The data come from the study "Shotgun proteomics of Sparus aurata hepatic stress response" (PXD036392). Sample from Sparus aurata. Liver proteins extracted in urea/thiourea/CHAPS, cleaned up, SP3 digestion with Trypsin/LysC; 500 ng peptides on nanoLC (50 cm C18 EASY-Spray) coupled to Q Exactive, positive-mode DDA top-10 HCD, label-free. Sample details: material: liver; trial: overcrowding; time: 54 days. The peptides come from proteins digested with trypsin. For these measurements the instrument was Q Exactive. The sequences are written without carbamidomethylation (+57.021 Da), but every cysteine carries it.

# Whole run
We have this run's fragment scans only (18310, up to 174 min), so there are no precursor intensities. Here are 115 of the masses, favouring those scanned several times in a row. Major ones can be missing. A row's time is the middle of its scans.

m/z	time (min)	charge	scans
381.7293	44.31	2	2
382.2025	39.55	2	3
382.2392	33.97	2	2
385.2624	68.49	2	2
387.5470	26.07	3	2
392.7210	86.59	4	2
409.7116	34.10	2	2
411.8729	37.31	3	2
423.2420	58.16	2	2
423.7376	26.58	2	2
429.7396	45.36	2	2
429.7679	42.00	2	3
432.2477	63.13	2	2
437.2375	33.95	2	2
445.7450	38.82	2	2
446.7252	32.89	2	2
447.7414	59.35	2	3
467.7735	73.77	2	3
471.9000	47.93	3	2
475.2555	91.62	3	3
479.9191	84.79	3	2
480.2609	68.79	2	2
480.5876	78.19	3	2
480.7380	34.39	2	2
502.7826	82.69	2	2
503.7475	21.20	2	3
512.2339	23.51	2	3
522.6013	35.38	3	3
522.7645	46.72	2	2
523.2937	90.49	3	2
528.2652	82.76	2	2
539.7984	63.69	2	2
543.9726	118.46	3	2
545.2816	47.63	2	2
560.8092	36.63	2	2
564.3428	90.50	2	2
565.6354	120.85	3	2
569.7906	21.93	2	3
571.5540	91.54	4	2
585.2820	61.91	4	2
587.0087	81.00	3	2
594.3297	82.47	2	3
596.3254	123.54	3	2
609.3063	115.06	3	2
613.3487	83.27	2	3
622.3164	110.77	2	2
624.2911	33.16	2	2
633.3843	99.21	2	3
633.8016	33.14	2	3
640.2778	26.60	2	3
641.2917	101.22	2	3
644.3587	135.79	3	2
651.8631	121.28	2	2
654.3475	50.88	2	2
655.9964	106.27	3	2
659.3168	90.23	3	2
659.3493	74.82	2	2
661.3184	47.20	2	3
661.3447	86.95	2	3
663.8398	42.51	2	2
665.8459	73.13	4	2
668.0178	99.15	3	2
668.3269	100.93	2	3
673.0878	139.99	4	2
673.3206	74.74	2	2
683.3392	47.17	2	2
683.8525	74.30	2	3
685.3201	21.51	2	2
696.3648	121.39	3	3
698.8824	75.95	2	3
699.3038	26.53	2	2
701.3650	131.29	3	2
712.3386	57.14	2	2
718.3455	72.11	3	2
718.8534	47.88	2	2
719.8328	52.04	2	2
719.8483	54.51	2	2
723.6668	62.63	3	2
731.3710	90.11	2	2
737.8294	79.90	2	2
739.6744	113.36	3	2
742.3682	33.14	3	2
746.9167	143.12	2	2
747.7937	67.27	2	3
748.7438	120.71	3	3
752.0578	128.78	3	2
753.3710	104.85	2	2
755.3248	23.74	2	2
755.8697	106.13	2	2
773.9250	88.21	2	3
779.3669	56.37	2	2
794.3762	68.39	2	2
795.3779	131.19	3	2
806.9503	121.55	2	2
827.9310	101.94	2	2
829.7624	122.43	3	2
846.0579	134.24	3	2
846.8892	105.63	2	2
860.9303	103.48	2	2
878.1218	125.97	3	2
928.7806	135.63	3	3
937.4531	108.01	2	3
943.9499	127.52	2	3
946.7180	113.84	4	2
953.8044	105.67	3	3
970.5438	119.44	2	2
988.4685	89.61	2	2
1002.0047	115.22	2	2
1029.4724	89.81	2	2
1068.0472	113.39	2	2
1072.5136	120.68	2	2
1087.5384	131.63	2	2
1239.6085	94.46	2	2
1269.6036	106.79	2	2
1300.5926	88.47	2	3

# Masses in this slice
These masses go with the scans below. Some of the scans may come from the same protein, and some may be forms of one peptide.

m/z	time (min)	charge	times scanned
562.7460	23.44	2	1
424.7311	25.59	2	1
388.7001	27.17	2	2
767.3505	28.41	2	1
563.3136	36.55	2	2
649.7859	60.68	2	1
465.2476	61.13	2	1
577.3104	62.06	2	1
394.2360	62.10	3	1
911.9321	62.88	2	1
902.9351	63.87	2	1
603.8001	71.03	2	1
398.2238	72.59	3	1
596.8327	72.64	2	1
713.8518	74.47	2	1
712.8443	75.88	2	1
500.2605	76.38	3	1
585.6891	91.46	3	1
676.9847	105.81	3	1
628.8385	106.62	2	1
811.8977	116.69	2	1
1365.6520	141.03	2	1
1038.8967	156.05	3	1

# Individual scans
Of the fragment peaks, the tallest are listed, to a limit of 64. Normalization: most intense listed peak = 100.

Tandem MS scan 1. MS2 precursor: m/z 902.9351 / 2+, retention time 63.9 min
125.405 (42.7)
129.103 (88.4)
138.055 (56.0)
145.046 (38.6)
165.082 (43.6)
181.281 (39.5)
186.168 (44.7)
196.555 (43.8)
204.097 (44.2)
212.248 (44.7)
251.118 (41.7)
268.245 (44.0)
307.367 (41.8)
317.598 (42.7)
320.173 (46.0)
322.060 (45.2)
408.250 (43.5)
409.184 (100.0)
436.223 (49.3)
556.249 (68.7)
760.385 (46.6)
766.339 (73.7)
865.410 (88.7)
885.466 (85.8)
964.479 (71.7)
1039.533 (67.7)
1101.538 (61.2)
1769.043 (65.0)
What each peak is:
y4: 436.223
y7: 766.339
y8: 865.410
y9: 964.479
y10: 1101.538
b11: 1039.533
y1-H2O: 129.103
Call: GGVASGFQHVVTNDMSAK
Probability: 0.90

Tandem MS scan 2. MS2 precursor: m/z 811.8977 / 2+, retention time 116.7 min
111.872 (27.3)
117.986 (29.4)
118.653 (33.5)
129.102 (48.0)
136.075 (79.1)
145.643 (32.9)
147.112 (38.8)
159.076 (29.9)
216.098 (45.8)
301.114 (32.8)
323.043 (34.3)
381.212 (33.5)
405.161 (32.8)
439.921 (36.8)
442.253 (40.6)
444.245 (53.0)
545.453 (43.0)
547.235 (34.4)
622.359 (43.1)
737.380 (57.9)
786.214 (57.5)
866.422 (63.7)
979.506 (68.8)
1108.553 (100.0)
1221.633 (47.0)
What each peak is:
y1: 147.112
y3: 381.212
y5: 622.359
y6: 737.380
y7: 866.422
y8: 979.506
y9: 1108.553
y10: 1221.633
b4: 301.114
y1-H2O: 129.102
a2: 159.076
a3: 216.098
Call: DAGGTLELEDLQSFK
Probability: 0.99

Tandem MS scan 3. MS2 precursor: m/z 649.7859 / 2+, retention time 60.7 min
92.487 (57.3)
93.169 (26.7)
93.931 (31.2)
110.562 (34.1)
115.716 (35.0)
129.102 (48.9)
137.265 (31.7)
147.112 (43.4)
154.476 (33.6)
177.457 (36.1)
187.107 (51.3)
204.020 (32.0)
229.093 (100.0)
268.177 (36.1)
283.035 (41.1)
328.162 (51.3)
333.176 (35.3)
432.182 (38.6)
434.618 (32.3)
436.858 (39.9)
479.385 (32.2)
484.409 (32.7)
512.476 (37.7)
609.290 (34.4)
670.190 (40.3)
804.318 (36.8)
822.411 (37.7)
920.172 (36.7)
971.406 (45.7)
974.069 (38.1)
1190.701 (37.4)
What each peak is:
y1: 147.112
y8: 971.406
b2: 229.093
b3: 328.162
y1-H2O: 129.102
Call: NNVNFEDGFDK
Probability: 0.50

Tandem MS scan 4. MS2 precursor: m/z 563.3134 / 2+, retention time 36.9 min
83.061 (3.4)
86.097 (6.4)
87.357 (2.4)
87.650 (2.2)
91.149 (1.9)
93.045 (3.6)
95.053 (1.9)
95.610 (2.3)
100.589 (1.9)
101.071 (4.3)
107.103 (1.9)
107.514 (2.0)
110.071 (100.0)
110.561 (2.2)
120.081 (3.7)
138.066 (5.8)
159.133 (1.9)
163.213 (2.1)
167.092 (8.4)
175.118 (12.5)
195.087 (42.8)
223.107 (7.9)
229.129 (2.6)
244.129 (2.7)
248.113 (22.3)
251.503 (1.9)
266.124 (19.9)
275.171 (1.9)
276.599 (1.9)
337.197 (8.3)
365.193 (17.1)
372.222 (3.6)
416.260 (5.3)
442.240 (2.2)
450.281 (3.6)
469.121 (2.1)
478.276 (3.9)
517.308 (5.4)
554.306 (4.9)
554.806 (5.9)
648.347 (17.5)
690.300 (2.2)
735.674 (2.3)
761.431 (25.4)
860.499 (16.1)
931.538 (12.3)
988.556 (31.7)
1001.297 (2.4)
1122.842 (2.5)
What each peak is:
y1: 175.118
y4: 416.260
y5: 517.308
y6: 648.347
y7: 761.431
y8: 860.499
y9: 931.538
y10: 988.556
b2: 195.087
b3: 266.124
b4: 365.193
b5: 478.276
y2-NH3: 229.129
b3-H2O: 248.113
a2: 167.092
a4: 337.197
a5: 450.281
precursor-H2O++: 554.306
imm L/I: 86.097
imm H: 110.071
precursor-H2O++ isotope: 554.806
Call: HGAVIMTGIAR
Probability: 0.99

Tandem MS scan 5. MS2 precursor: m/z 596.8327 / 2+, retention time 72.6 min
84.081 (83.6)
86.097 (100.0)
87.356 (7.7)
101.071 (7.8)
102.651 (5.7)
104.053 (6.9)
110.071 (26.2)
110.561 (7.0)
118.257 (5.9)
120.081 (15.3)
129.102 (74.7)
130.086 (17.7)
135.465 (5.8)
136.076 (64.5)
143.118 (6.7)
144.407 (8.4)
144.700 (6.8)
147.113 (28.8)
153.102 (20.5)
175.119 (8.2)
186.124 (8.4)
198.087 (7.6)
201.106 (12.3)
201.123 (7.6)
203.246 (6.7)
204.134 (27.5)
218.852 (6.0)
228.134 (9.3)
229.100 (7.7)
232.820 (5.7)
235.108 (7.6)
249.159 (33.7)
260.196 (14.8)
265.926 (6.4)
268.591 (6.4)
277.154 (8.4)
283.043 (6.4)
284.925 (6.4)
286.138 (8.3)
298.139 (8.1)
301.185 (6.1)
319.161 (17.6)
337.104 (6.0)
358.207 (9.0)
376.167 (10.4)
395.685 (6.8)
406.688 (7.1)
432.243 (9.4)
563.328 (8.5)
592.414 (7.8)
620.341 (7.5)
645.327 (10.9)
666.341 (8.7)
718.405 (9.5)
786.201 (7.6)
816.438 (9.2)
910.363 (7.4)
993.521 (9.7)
What each peak is:
y1: 147.113
y2: 204.134
y3: 319.161
y4: 432.243
y6: 666.341
y9: 993.521
y1-H2O: 129.102
y1-NH3: 130.086
y2-H2O: 186.124
b3-NH3: 298.139
int(ADV): 286.138
imm K-NH3: 84.081
imm L/I: 86.097
imm Y: 136.076
Call: KADVLAYLDGK
Probability: 0.99

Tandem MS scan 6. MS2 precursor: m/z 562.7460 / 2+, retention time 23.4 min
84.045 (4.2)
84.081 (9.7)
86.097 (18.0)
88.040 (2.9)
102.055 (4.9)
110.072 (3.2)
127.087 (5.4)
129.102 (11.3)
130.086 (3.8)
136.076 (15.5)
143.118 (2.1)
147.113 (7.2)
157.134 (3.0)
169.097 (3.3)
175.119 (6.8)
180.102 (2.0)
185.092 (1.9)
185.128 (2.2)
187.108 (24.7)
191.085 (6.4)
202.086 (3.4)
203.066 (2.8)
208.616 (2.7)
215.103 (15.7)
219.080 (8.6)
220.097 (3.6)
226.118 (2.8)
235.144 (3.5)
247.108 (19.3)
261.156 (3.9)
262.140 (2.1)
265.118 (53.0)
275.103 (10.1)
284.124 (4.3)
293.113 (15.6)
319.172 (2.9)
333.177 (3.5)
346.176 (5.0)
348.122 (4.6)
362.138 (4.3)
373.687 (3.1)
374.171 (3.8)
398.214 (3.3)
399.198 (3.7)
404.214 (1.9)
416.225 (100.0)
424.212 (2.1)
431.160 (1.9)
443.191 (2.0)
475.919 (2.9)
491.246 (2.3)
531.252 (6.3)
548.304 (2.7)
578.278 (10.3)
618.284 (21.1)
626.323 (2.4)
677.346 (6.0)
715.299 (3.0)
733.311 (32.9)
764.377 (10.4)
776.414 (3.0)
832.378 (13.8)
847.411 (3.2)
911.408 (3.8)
What each peak is:
y1: 175.119
y3: 319.172
y4: 416.225
y5: 531.252
y6: 618.284
y7: 733.311
y8: 832.378
b2: 293.113
y4-H2O: 398.214
y4-NH3: 399.198
y7-H2O: 715.299
b2-H2O: 275.103
b3-H2O: 374.171
a1: 102.055
a2: 265.118
int(PS): 185.092
int(VD-CO): 187.108
int(DS): 203.066
int(VD): 215.103
imm E-H2O: 84.045
imm D: 88.040
imm Y: 136.076
Call: EYVDSDPSGR
Probability: 0.99

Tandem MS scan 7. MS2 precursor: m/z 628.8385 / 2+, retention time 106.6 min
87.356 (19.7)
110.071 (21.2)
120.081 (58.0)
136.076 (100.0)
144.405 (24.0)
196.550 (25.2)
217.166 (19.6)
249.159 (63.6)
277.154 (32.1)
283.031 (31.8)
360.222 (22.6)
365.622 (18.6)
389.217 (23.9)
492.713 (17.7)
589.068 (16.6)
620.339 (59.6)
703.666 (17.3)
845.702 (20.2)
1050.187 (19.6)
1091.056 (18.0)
What each peak is:
y4: 360.222
y6: 620.339
b2: 277.154
a2: 249.159
imm F: 120.081
imm Y: 136.076
Call: YLFNVPYGVGK
Probability: 0.90

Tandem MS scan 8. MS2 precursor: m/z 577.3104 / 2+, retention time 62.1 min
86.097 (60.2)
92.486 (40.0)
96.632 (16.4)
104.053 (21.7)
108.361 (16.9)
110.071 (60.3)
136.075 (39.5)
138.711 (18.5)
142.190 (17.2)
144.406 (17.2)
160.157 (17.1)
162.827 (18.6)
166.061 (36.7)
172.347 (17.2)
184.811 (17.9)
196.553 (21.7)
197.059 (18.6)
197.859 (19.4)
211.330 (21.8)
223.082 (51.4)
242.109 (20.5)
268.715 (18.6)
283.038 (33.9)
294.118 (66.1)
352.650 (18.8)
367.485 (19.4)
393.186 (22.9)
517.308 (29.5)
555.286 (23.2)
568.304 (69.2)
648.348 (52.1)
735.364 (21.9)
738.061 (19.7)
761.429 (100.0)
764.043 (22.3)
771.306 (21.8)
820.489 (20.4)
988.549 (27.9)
Against scan 4, the neutral mass is about 27.99 Da heavier. Shared peaks include scan 4's y5, y6, y7 and y10. Shifted by that mass: that scan's b2 to 223.082, b3 to 294.118, b4 to 393.186.
What each peak is:
y5: 517.308
y6: 648.348
y7: 761.429
y10: 988.549
b1: 166.061
b2: 223.082
b3: 294.118
b4: 393.186
precursor-H2O++: 568.304
imm L/I: 86.097
imm M: 104.053
imm H: 110.071
Call: [Formyl]-HGAVIMTGIAR
Probability: 0.85

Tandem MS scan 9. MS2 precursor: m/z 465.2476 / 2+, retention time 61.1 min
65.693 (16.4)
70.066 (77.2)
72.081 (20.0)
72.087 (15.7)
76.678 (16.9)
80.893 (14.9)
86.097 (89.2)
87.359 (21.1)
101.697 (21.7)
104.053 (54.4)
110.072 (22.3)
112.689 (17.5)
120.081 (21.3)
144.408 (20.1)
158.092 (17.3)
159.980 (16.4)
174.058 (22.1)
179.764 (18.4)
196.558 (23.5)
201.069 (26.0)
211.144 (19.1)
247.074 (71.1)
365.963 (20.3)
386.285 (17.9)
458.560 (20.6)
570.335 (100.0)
What each peak is:
y5: 570.335
b2: 247.074
y1-NH3: 158.092
int(LP): 211.144
imm P: 70.066
imm L/I: 86.097
imm M: 104.053
Call: MDLPINAR
Probability: 0.90

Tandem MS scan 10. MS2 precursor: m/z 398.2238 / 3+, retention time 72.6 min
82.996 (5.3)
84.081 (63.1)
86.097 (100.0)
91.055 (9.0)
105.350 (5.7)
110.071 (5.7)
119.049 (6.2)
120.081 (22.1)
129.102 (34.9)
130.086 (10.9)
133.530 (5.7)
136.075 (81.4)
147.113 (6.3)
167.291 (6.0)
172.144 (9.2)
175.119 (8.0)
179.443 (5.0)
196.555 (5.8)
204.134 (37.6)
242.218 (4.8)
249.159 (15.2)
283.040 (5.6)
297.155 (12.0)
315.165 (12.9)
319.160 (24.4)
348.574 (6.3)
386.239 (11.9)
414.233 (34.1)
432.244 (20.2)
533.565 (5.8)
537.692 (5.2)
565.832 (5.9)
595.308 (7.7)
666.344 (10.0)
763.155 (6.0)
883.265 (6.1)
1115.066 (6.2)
Same neutral mass as scan 5, in a different charge state and at about the same time. Shared peaks include scan 5's y1, y2, y3, y4 and y6.
What each peak is:
y1: 147.113
y2: 204.134
y3: 319.160
y4: 432.244
y5: 595.308
y6: 666.344
b3: 315.165
b4: 414.233
y1-H2O: 129.102
y1-NH3: 130.086
b3-H2O: 297.155
a2: 172.144
a4: 386.239
imm K-NH3: 84.081
imm L/I: 86.097
imm Y: 136.075
Call: KADVLAYLDGK
Probability: 0.99

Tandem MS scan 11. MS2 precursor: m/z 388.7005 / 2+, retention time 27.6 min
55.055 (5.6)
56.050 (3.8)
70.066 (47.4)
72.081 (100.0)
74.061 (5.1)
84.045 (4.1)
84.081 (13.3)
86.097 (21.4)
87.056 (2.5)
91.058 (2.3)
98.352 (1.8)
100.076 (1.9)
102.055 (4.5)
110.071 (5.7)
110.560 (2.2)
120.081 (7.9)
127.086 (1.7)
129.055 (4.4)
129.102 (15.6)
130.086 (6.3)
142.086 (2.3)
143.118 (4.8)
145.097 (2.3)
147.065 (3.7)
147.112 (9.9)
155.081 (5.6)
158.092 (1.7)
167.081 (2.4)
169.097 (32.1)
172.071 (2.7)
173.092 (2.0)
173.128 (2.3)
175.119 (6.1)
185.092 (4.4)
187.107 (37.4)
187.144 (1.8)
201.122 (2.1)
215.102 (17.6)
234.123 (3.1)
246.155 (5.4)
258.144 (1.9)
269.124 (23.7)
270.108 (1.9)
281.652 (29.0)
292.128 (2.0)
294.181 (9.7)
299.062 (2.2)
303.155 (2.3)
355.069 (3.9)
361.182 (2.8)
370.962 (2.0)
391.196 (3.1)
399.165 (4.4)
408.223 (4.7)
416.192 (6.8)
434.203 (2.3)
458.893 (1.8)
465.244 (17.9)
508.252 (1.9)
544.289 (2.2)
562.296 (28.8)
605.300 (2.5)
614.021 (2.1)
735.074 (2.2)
What each peak is:
y1: 147.112
y2: 294.181
y3: 408.223
y4: 465.244
y5: 562.296
y5++: 281.652
b2: 215.102
y1-H2O: 129.102
y1-NH3: 130.086
y3-NH3: 391.196
a2: 187.107
int(PG-CO): 127.086
int(PG): 155.081
int(GN): 172.071
int(PGN): 269.124
int(DPG): 270.108
int(PGNF): 416.192
imm P: 70.066
imm V: 72.081
imm K-NH3: 84.081
imm N: 87.056
imm F: 120.081
Call: VDPGNFK
Probability: 0.99

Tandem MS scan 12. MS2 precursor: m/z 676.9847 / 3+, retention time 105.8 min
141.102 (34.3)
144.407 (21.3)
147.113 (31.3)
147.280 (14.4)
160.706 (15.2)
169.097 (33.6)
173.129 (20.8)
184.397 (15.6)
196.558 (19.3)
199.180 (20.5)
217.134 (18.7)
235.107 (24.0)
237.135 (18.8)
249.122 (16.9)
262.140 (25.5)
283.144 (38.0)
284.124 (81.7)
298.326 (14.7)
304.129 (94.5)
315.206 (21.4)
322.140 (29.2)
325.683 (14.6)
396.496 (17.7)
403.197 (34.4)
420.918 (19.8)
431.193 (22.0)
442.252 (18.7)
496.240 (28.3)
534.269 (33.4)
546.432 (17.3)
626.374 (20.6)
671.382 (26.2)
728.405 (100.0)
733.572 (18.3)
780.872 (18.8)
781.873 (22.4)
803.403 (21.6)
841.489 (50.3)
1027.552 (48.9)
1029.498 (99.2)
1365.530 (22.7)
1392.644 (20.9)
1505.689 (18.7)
What each peak is:
y1: 147.113
y2: 262.140
y4: 496.240
y7: 803.403
y9: 1029.498
y12: 1392.644
y14++: 780.872
b3: 322.140
b3-H2O: 304.129
int(PAD): 284.124
int(FPAD): 431.193
int(PEAHV): 534.269
Call: ASYFPADFTPEAHVSFDK
Probability: 0.90

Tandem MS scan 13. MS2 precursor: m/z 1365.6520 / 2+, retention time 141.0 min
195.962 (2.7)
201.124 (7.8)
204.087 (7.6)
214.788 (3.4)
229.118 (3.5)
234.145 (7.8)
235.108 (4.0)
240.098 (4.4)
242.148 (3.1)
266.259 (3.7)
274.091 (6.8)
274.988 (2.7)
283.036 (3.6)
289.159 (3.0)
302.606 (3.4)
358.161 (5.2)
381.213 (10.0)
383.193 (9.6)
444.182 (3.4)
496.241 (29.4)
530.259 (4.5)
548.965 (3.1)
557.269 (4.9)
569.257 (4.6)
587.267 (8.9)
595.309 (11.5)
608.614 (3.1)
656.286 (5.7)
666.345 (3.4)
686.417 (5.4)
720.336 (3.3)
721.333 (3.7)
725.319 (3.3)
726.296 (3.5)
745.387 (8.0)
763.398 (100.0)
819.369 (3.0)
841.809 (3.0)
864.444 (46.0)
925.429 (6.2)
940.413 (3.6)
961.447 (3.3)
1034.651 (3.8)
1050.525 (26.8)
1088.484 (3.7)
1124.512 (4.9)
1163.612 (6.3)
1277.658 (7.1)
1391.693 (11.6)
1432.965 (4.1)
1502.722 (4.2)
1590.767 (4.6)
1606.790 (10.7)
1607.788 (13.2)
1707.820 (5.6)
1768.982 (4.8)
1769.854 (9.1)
What each peak is:
y2: 234.145
y3: 381.213
y4: 496.241
y5: 595.309
y6: 666.345
y7: 763.398
y8: 864.444
y9: 1050.525
y10: 1163.612
y11: 1277.658
y12: 1391.693
y14: 1606.790
y15: 1769.854
b2: 229.118
b3: 358.161
b5: 587.267
b9: 961.447
b10: 1124.512
y7-H2O: 745.387
y13-NH3: 1502.722
b5-H2O: 569.257
b6-H2O: 656.286
a2: 201.124
int(FS): 235.108
int(PAVD): 383.193
int(SQNN): 444.182
int(PAVDF): 530.259
y14 isotope: 1607.788
Call: DLEQTSSSLYSQNNIWTPAVDFSK
Probability: 0.99

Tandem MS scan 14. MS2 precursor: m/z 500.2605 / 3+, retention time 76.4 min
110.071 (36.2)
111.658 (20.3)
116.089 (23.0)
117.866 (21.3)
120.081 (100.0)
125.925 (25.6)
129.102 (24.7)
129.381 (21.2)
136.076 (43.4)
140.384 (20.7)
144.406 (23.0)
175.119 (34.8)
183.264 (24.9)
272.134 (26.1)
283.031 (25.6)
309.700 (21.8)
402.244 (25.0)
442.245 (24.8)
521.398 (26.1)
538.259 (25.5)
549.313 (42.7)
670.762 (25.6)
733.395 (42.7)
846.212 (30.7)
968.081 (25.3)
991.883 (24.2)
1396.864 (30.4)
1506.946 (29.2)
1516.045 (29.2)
What each peak is:
y1: 175.119
y3: 402.244
y4: 549.313
y6: 733.395
b5: 538.259
y2-NH3: 272.134
imm H: 110.071
imm F: 120.081
Call: TADHLIDPSFINR
Probability: 0.90

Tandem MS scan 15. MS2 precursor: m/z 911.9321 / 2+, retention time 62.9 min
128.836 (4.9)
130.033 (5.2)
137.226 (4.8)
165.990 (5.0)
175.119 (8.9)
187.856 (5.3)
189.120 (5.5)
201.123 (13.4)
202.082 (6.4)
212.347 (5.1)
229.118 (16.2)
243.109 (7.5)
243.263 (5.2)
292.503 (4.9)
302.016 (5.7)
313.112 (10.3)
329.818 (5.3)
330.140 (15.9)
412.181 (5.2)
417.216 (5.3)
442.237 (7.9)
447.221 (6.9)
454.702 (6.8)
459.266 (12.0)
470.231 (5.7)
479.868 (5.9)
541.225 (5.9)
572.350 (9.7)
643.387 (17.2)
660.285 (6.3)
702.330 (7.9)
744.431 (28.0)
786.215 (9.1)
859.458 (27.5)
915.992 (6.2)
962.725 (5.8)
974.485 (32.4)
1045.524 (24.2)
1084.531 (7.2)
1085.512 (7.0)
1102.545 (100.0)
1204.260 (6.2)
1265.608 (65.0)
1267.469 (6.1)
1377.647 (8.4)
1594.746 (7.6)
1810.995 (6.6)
What each peak is:
y1: 175.119
y4: 459.266
y5: 572.350
y6: 643.387
y7: 744.431
y8: 859.458
y9: 974.485
y10: 1045.524
y11: 1102.545
y12: 1265.608
y15: 1594.746
b2: 229.118
y4-NH3: 442.237
y11-H2O: 1084.531
y11-NH3: 1085.512
b4-H2O: 412.181
b5-NH3: 541.225
a2: 201.123
int(SN): 202.082
int(NQ): 243.109
int(SNQ): 330.140
Call: VESNQYGADDTALNGIR
Probability: 0.99

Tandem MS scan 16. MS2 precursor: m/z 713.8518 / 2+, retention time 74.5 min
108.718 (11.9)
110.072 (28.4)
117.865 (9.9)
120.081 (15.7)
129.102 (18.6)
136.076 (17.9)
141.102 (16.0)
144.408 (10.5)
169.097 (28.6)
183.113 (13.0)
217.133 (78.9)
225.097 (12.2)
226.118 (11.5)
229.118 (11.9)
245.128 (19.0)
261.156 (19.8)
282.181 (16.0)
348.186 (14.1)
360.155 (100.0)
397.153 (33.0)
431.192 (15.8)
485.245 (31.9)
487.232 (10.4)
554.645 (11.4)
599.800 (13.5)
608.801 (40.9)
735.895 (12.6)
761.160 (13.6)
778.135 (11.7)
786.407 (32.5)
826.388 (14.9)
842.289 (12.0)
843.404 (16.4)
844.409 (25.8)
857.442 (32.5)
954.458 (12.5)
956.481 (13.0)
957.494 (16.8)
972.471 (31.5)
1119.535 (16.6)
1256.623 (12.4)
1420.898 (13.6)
What each peak is:
y2: 261.156
y3: 348.186
y4: 485.245
y7: 786.407
y8: 857.442
y9: 972.471
y10: 1119.535
y11++: 608.801
y1-H2O: 129.102
y9-H2O: 954.458
y11-H2O++: 599.800
a2: 183.113
int(PFD): 360.155
int(PFDA): 431.192
imm H: 110.072
imm F: 120.081
Call: [Gln->pyro-Glu]-QVPFDASTLHSNK
Probability: 0.99

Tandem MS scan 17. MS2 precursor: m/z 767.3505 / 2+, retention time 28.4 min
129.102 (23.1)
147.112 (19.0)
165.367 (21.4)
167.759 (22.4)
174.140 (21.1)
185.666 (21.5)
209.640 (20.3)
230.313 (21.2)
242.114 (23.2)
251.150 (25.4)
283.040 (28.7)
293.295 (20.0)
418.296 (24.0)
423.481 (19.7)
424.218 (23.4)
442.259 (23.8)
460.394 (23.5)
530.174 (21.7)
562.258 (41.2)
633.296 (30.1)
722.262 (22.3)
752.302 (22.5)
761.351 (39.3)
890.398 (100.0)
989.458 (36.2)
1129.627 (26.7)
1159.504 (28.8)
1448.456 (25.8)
What each peak is:
y5: 562.258
y6: 633.296
y7: 761.351
y8: 890.398
y9: 989.458
b3-H2O: 242.114
Call: TASGPMVEQASQDGR
Probability: 0.90

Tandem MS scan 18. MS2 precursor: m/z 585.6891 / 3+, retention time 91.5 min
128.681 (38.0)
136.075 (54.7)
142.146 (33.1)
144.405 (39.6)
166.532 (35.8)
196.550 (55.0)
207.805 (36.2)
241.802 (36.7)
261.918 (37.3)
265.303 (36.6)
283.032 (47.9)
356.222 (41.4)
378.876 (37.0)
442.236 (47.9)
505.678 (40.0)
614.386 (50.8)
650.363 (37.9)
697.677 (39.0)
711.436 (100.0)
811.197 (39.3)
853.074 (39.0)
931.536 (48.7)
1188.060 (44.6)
What each peak is:
y6: 614.386
y7: 711.436
y7++: 356.222
b6: 650.363
b9: 931.536
Call: LAVTHQPLALPPGLTVK
Probability: 0.90

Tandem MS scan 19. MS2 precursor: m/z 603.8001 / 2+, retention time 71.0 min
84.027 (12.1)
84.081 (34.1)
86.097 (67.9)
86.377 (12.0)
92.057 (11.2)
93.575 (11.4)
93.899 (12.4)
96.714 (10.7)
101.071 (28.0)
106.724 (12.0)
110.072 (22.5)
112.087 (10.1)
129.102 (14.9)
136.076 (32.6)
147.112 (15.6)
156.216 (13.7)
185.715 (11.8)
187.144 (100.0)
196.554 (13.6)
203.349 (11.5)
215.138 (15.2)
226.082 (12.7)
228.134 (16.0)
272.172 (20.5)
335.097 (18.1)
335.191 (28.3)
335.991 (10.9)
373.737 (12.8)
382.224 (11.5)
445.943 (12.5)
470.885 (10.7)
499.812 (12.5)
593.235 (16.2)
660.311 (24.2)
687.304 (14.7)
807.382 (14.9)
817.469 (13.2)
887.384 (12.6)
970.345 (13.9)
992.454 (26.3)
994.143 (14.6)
What each peak is:
y2: 272.172
y5: 660.311
y6: 807.382
y8: 992.454
b2: 215.138
a2: 187.144
imm L/I: 86.097
imm Q: 101.071
imm R-NH3: 112.087
Call: TLNAFEQMPR
Probability: 0.90

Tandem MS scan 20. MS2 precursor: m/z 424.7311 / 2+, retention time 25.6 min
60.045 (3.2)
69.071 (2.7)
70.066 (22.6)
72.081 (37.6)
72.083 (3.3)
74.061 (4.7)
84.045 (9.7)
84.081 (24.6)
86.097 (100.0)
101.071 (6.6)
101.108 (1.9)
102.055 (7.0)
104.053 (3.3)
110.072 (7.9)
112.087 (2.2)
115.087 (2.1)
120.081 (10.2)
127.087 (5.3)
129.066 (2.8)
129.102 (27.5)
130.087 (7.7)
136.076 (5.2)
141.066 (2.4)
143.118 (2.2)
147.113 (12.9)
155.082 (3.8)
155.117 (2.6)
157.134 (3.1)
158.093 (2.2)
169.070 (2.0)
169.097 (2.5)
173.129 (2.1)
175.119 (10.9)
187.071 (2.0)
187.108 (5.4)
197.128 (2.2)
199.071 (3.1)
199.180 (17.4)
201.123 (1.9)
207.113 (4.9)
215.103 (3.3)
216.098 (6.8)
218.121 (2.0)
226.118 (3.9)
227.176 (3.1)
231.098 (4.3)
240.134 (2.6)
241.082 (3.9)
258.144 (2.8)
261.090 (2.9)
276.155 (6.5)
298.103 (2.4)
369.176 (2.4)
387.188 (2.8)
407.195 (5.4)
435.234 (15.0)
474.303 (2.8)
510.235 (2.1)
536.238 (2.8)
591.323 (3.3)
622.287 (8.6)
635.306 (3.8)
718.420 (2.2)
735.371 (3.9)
What each peak is:
y1: 147.113
y2: 276.155
y3: 407.195
y5: 622.287
y6: 735.371
b2: 227.176
y1-H2O: 129.102
y1-NH3: 130.087
y2-H2O: 258.144
a2: 199.180
imm S: 60.045
imm E-H2O: 84.045
imm K-NH3: 84.081
imm L/I: 86.097
imm Q: 101.071
imm K: 101.108
imm E: 102.055
imm M: 104.053
Call: ILSQMEK
Probability: 0.70

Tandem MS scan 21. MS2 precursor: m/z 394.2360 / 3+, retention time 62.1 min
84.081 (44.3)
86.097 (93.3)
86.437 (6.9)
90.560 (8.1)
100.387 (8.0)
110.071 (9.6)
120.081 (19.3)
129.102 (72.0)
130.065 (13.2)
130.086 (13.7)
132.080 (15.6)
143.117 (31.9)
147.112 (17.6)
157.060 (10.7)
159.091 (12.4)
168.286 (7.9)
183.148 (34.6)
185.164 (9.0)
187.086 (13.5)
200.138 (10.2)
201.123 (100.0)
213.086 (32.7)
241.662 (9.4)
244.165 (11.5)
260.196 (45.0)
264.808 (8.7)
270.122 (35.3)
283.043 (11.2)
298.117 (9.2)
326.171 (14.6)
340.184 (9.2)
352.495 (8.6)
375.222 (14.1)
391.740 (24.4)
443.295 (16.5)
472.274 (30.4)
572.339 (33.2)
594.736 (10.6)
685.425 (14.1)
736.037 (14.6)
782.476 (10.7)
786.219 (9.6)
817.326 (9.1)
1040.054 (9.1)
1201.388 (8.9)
What each peak is:
y1: 147.112
y2: 244.165
y4: 443.295
y5: 572.339
y6: 685.425
y7: 782.476
y7++: 391.740
y1-H2O: 129.102
y1-NH3: 130.086
a2: 201.123
int(PLE): 340.184
imm K-NH3: 84.081
imm L/I: 86.097
Call: DIGLPLEAKPK
Probability: 0.99

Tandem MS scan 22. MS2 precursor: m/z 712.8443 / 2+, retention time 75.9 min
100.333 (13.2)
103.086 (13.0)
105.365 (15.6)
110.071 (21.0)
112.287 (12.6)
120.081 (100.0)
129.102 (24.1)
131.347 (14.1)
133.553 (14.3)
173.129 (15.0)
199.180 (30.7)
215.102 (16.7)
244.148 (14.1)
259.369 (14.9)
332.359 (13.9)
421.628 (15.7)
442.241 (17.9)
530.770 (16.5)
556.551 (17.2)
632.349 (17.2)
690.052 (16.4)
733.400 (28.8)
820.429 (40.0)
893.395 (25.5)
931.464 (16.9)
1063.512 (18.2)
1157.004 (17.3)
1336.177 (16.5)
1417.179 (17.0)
What each peak is:
y6: 632.349
y7: 733.400
y8: 820.429
y10: 1063.512
b2: 215.102
y9-NH3: 931.464
imm F: 120.081
Call: VDFDQSTGVAVMR
Probability: 0.90

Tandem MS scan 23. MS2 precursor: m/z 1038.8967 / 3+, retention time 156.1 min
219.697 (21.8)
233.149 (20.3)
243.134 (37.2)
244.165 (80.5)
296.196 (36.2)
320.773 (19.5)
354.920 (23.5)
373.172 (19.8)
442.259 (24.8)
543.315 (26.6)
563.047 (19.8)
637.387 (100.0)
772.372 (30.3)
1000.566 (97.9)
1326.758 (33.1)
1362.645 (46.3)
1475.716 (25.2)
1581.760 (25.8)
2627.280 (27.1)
What each peak is:
y2: 244.165
y5: 543.315
y10: 1000.566
y13: 1326.758
b2: 243.134
b7: 772.372
b12: 1362.645
b13: 1475.716
int(SVAD): 373.172
Call: IEGITEEFSNLELLSLINVGLTSVADIPK
Probability: 0.90

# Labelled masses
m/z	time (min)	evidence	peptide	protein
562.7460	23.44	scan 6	EYVDSDPSGR	scinlb
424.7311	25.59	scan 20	ILSQMEK (uncertain)	GOT1, if the peptide is right
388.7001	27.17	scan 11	VDPGNFK	Alpha-1 globin (Q19LH3)
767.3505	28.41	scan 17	TASGPMVEQASQDGR	apoa2
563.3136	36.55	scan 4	HGAVIMTGIAR	Alpha-1 globin (Q19LH3)
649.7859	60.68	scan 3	NNVNFEDGFDK (uncertain)	ggt5b, if the peptide is right
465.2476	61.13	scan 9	MDLPINAR	AOC3
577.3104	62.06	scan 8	[Formyl]-HGAVIMTGIAR	Alpha-1 globin (Q19LH3)
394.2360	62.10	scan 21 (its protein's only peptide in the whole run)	DIGLPLEAKPK	EDF1 (rests on one peptide)
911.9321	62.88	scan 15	VESNQYGADDTALNGIR	VMO1
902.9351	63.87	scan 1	GGVASGFQHVVTNDMSAK	scinlb
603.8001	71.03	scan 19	TLNAFEQMPR	AOC3
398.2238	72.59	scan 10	KADVLAYLDGK	AOC3
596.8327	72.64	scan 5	KADVLAYLDGK	AOC3
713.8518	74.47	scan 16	[Gln->pyro-Glu]-QVPFDASTLHSNK	scinlb
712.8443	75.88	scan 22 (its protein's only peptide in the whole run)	VDFDQSTGVAVMR	ECI1 (rests on one peptide)
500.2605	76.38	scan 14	TADHLIDPSFINR	ggt5b
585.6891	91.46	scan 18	LAVTHQPLALPPGLTVK	PFAS
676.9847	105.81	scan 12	ASYFPADFTPEAHVSFDK	Alpha-1 globin (Q19LH3)
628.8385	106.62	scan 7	YLFNVPYGVGK	DHRS1
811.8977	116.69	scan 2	DAGGTLELEDLQSFK	ggt5b
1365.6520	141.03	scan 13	DLEQTSSSLYSQNNIWTPAVDFSK	AOC3
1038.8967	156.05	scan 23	IEGITEEFSNLELLSLINVGLTSVADIPK	Acidic leucine-rich nuclear phosphoprotein 32 family member (A0A671UQS4)

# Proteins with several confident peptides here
- Scans 1, 6 and 16: 3 peptides of Scinderin like b (scinlb, A0A671XSL8). These scans cover residues 141-158, 390-402 and 697-706 of its 747 residues.
- Scans 2 and 14: 2 peptides of Glutathione hydrolase (ggt5b, A0A671WTL3). These scans cover residues 250-264 and 345-357 of its 559 residues. Scan 3 may belong here too.
- Scans 4, 8, 11 and 12: 3 peptides of Alpha-1 globin (LOC115576217, Q19LH3). These scans cover residues 61-71, 96-102 and 113-130 of its 144 residues.
- Scans 5, 9, 10, 13 and 19: 4 peptides of Amine oxidase (AOC3, A0A671UNM2). These scans cover residues 157-167, 211-218, 255-264 and 683-706 of its 811 residues.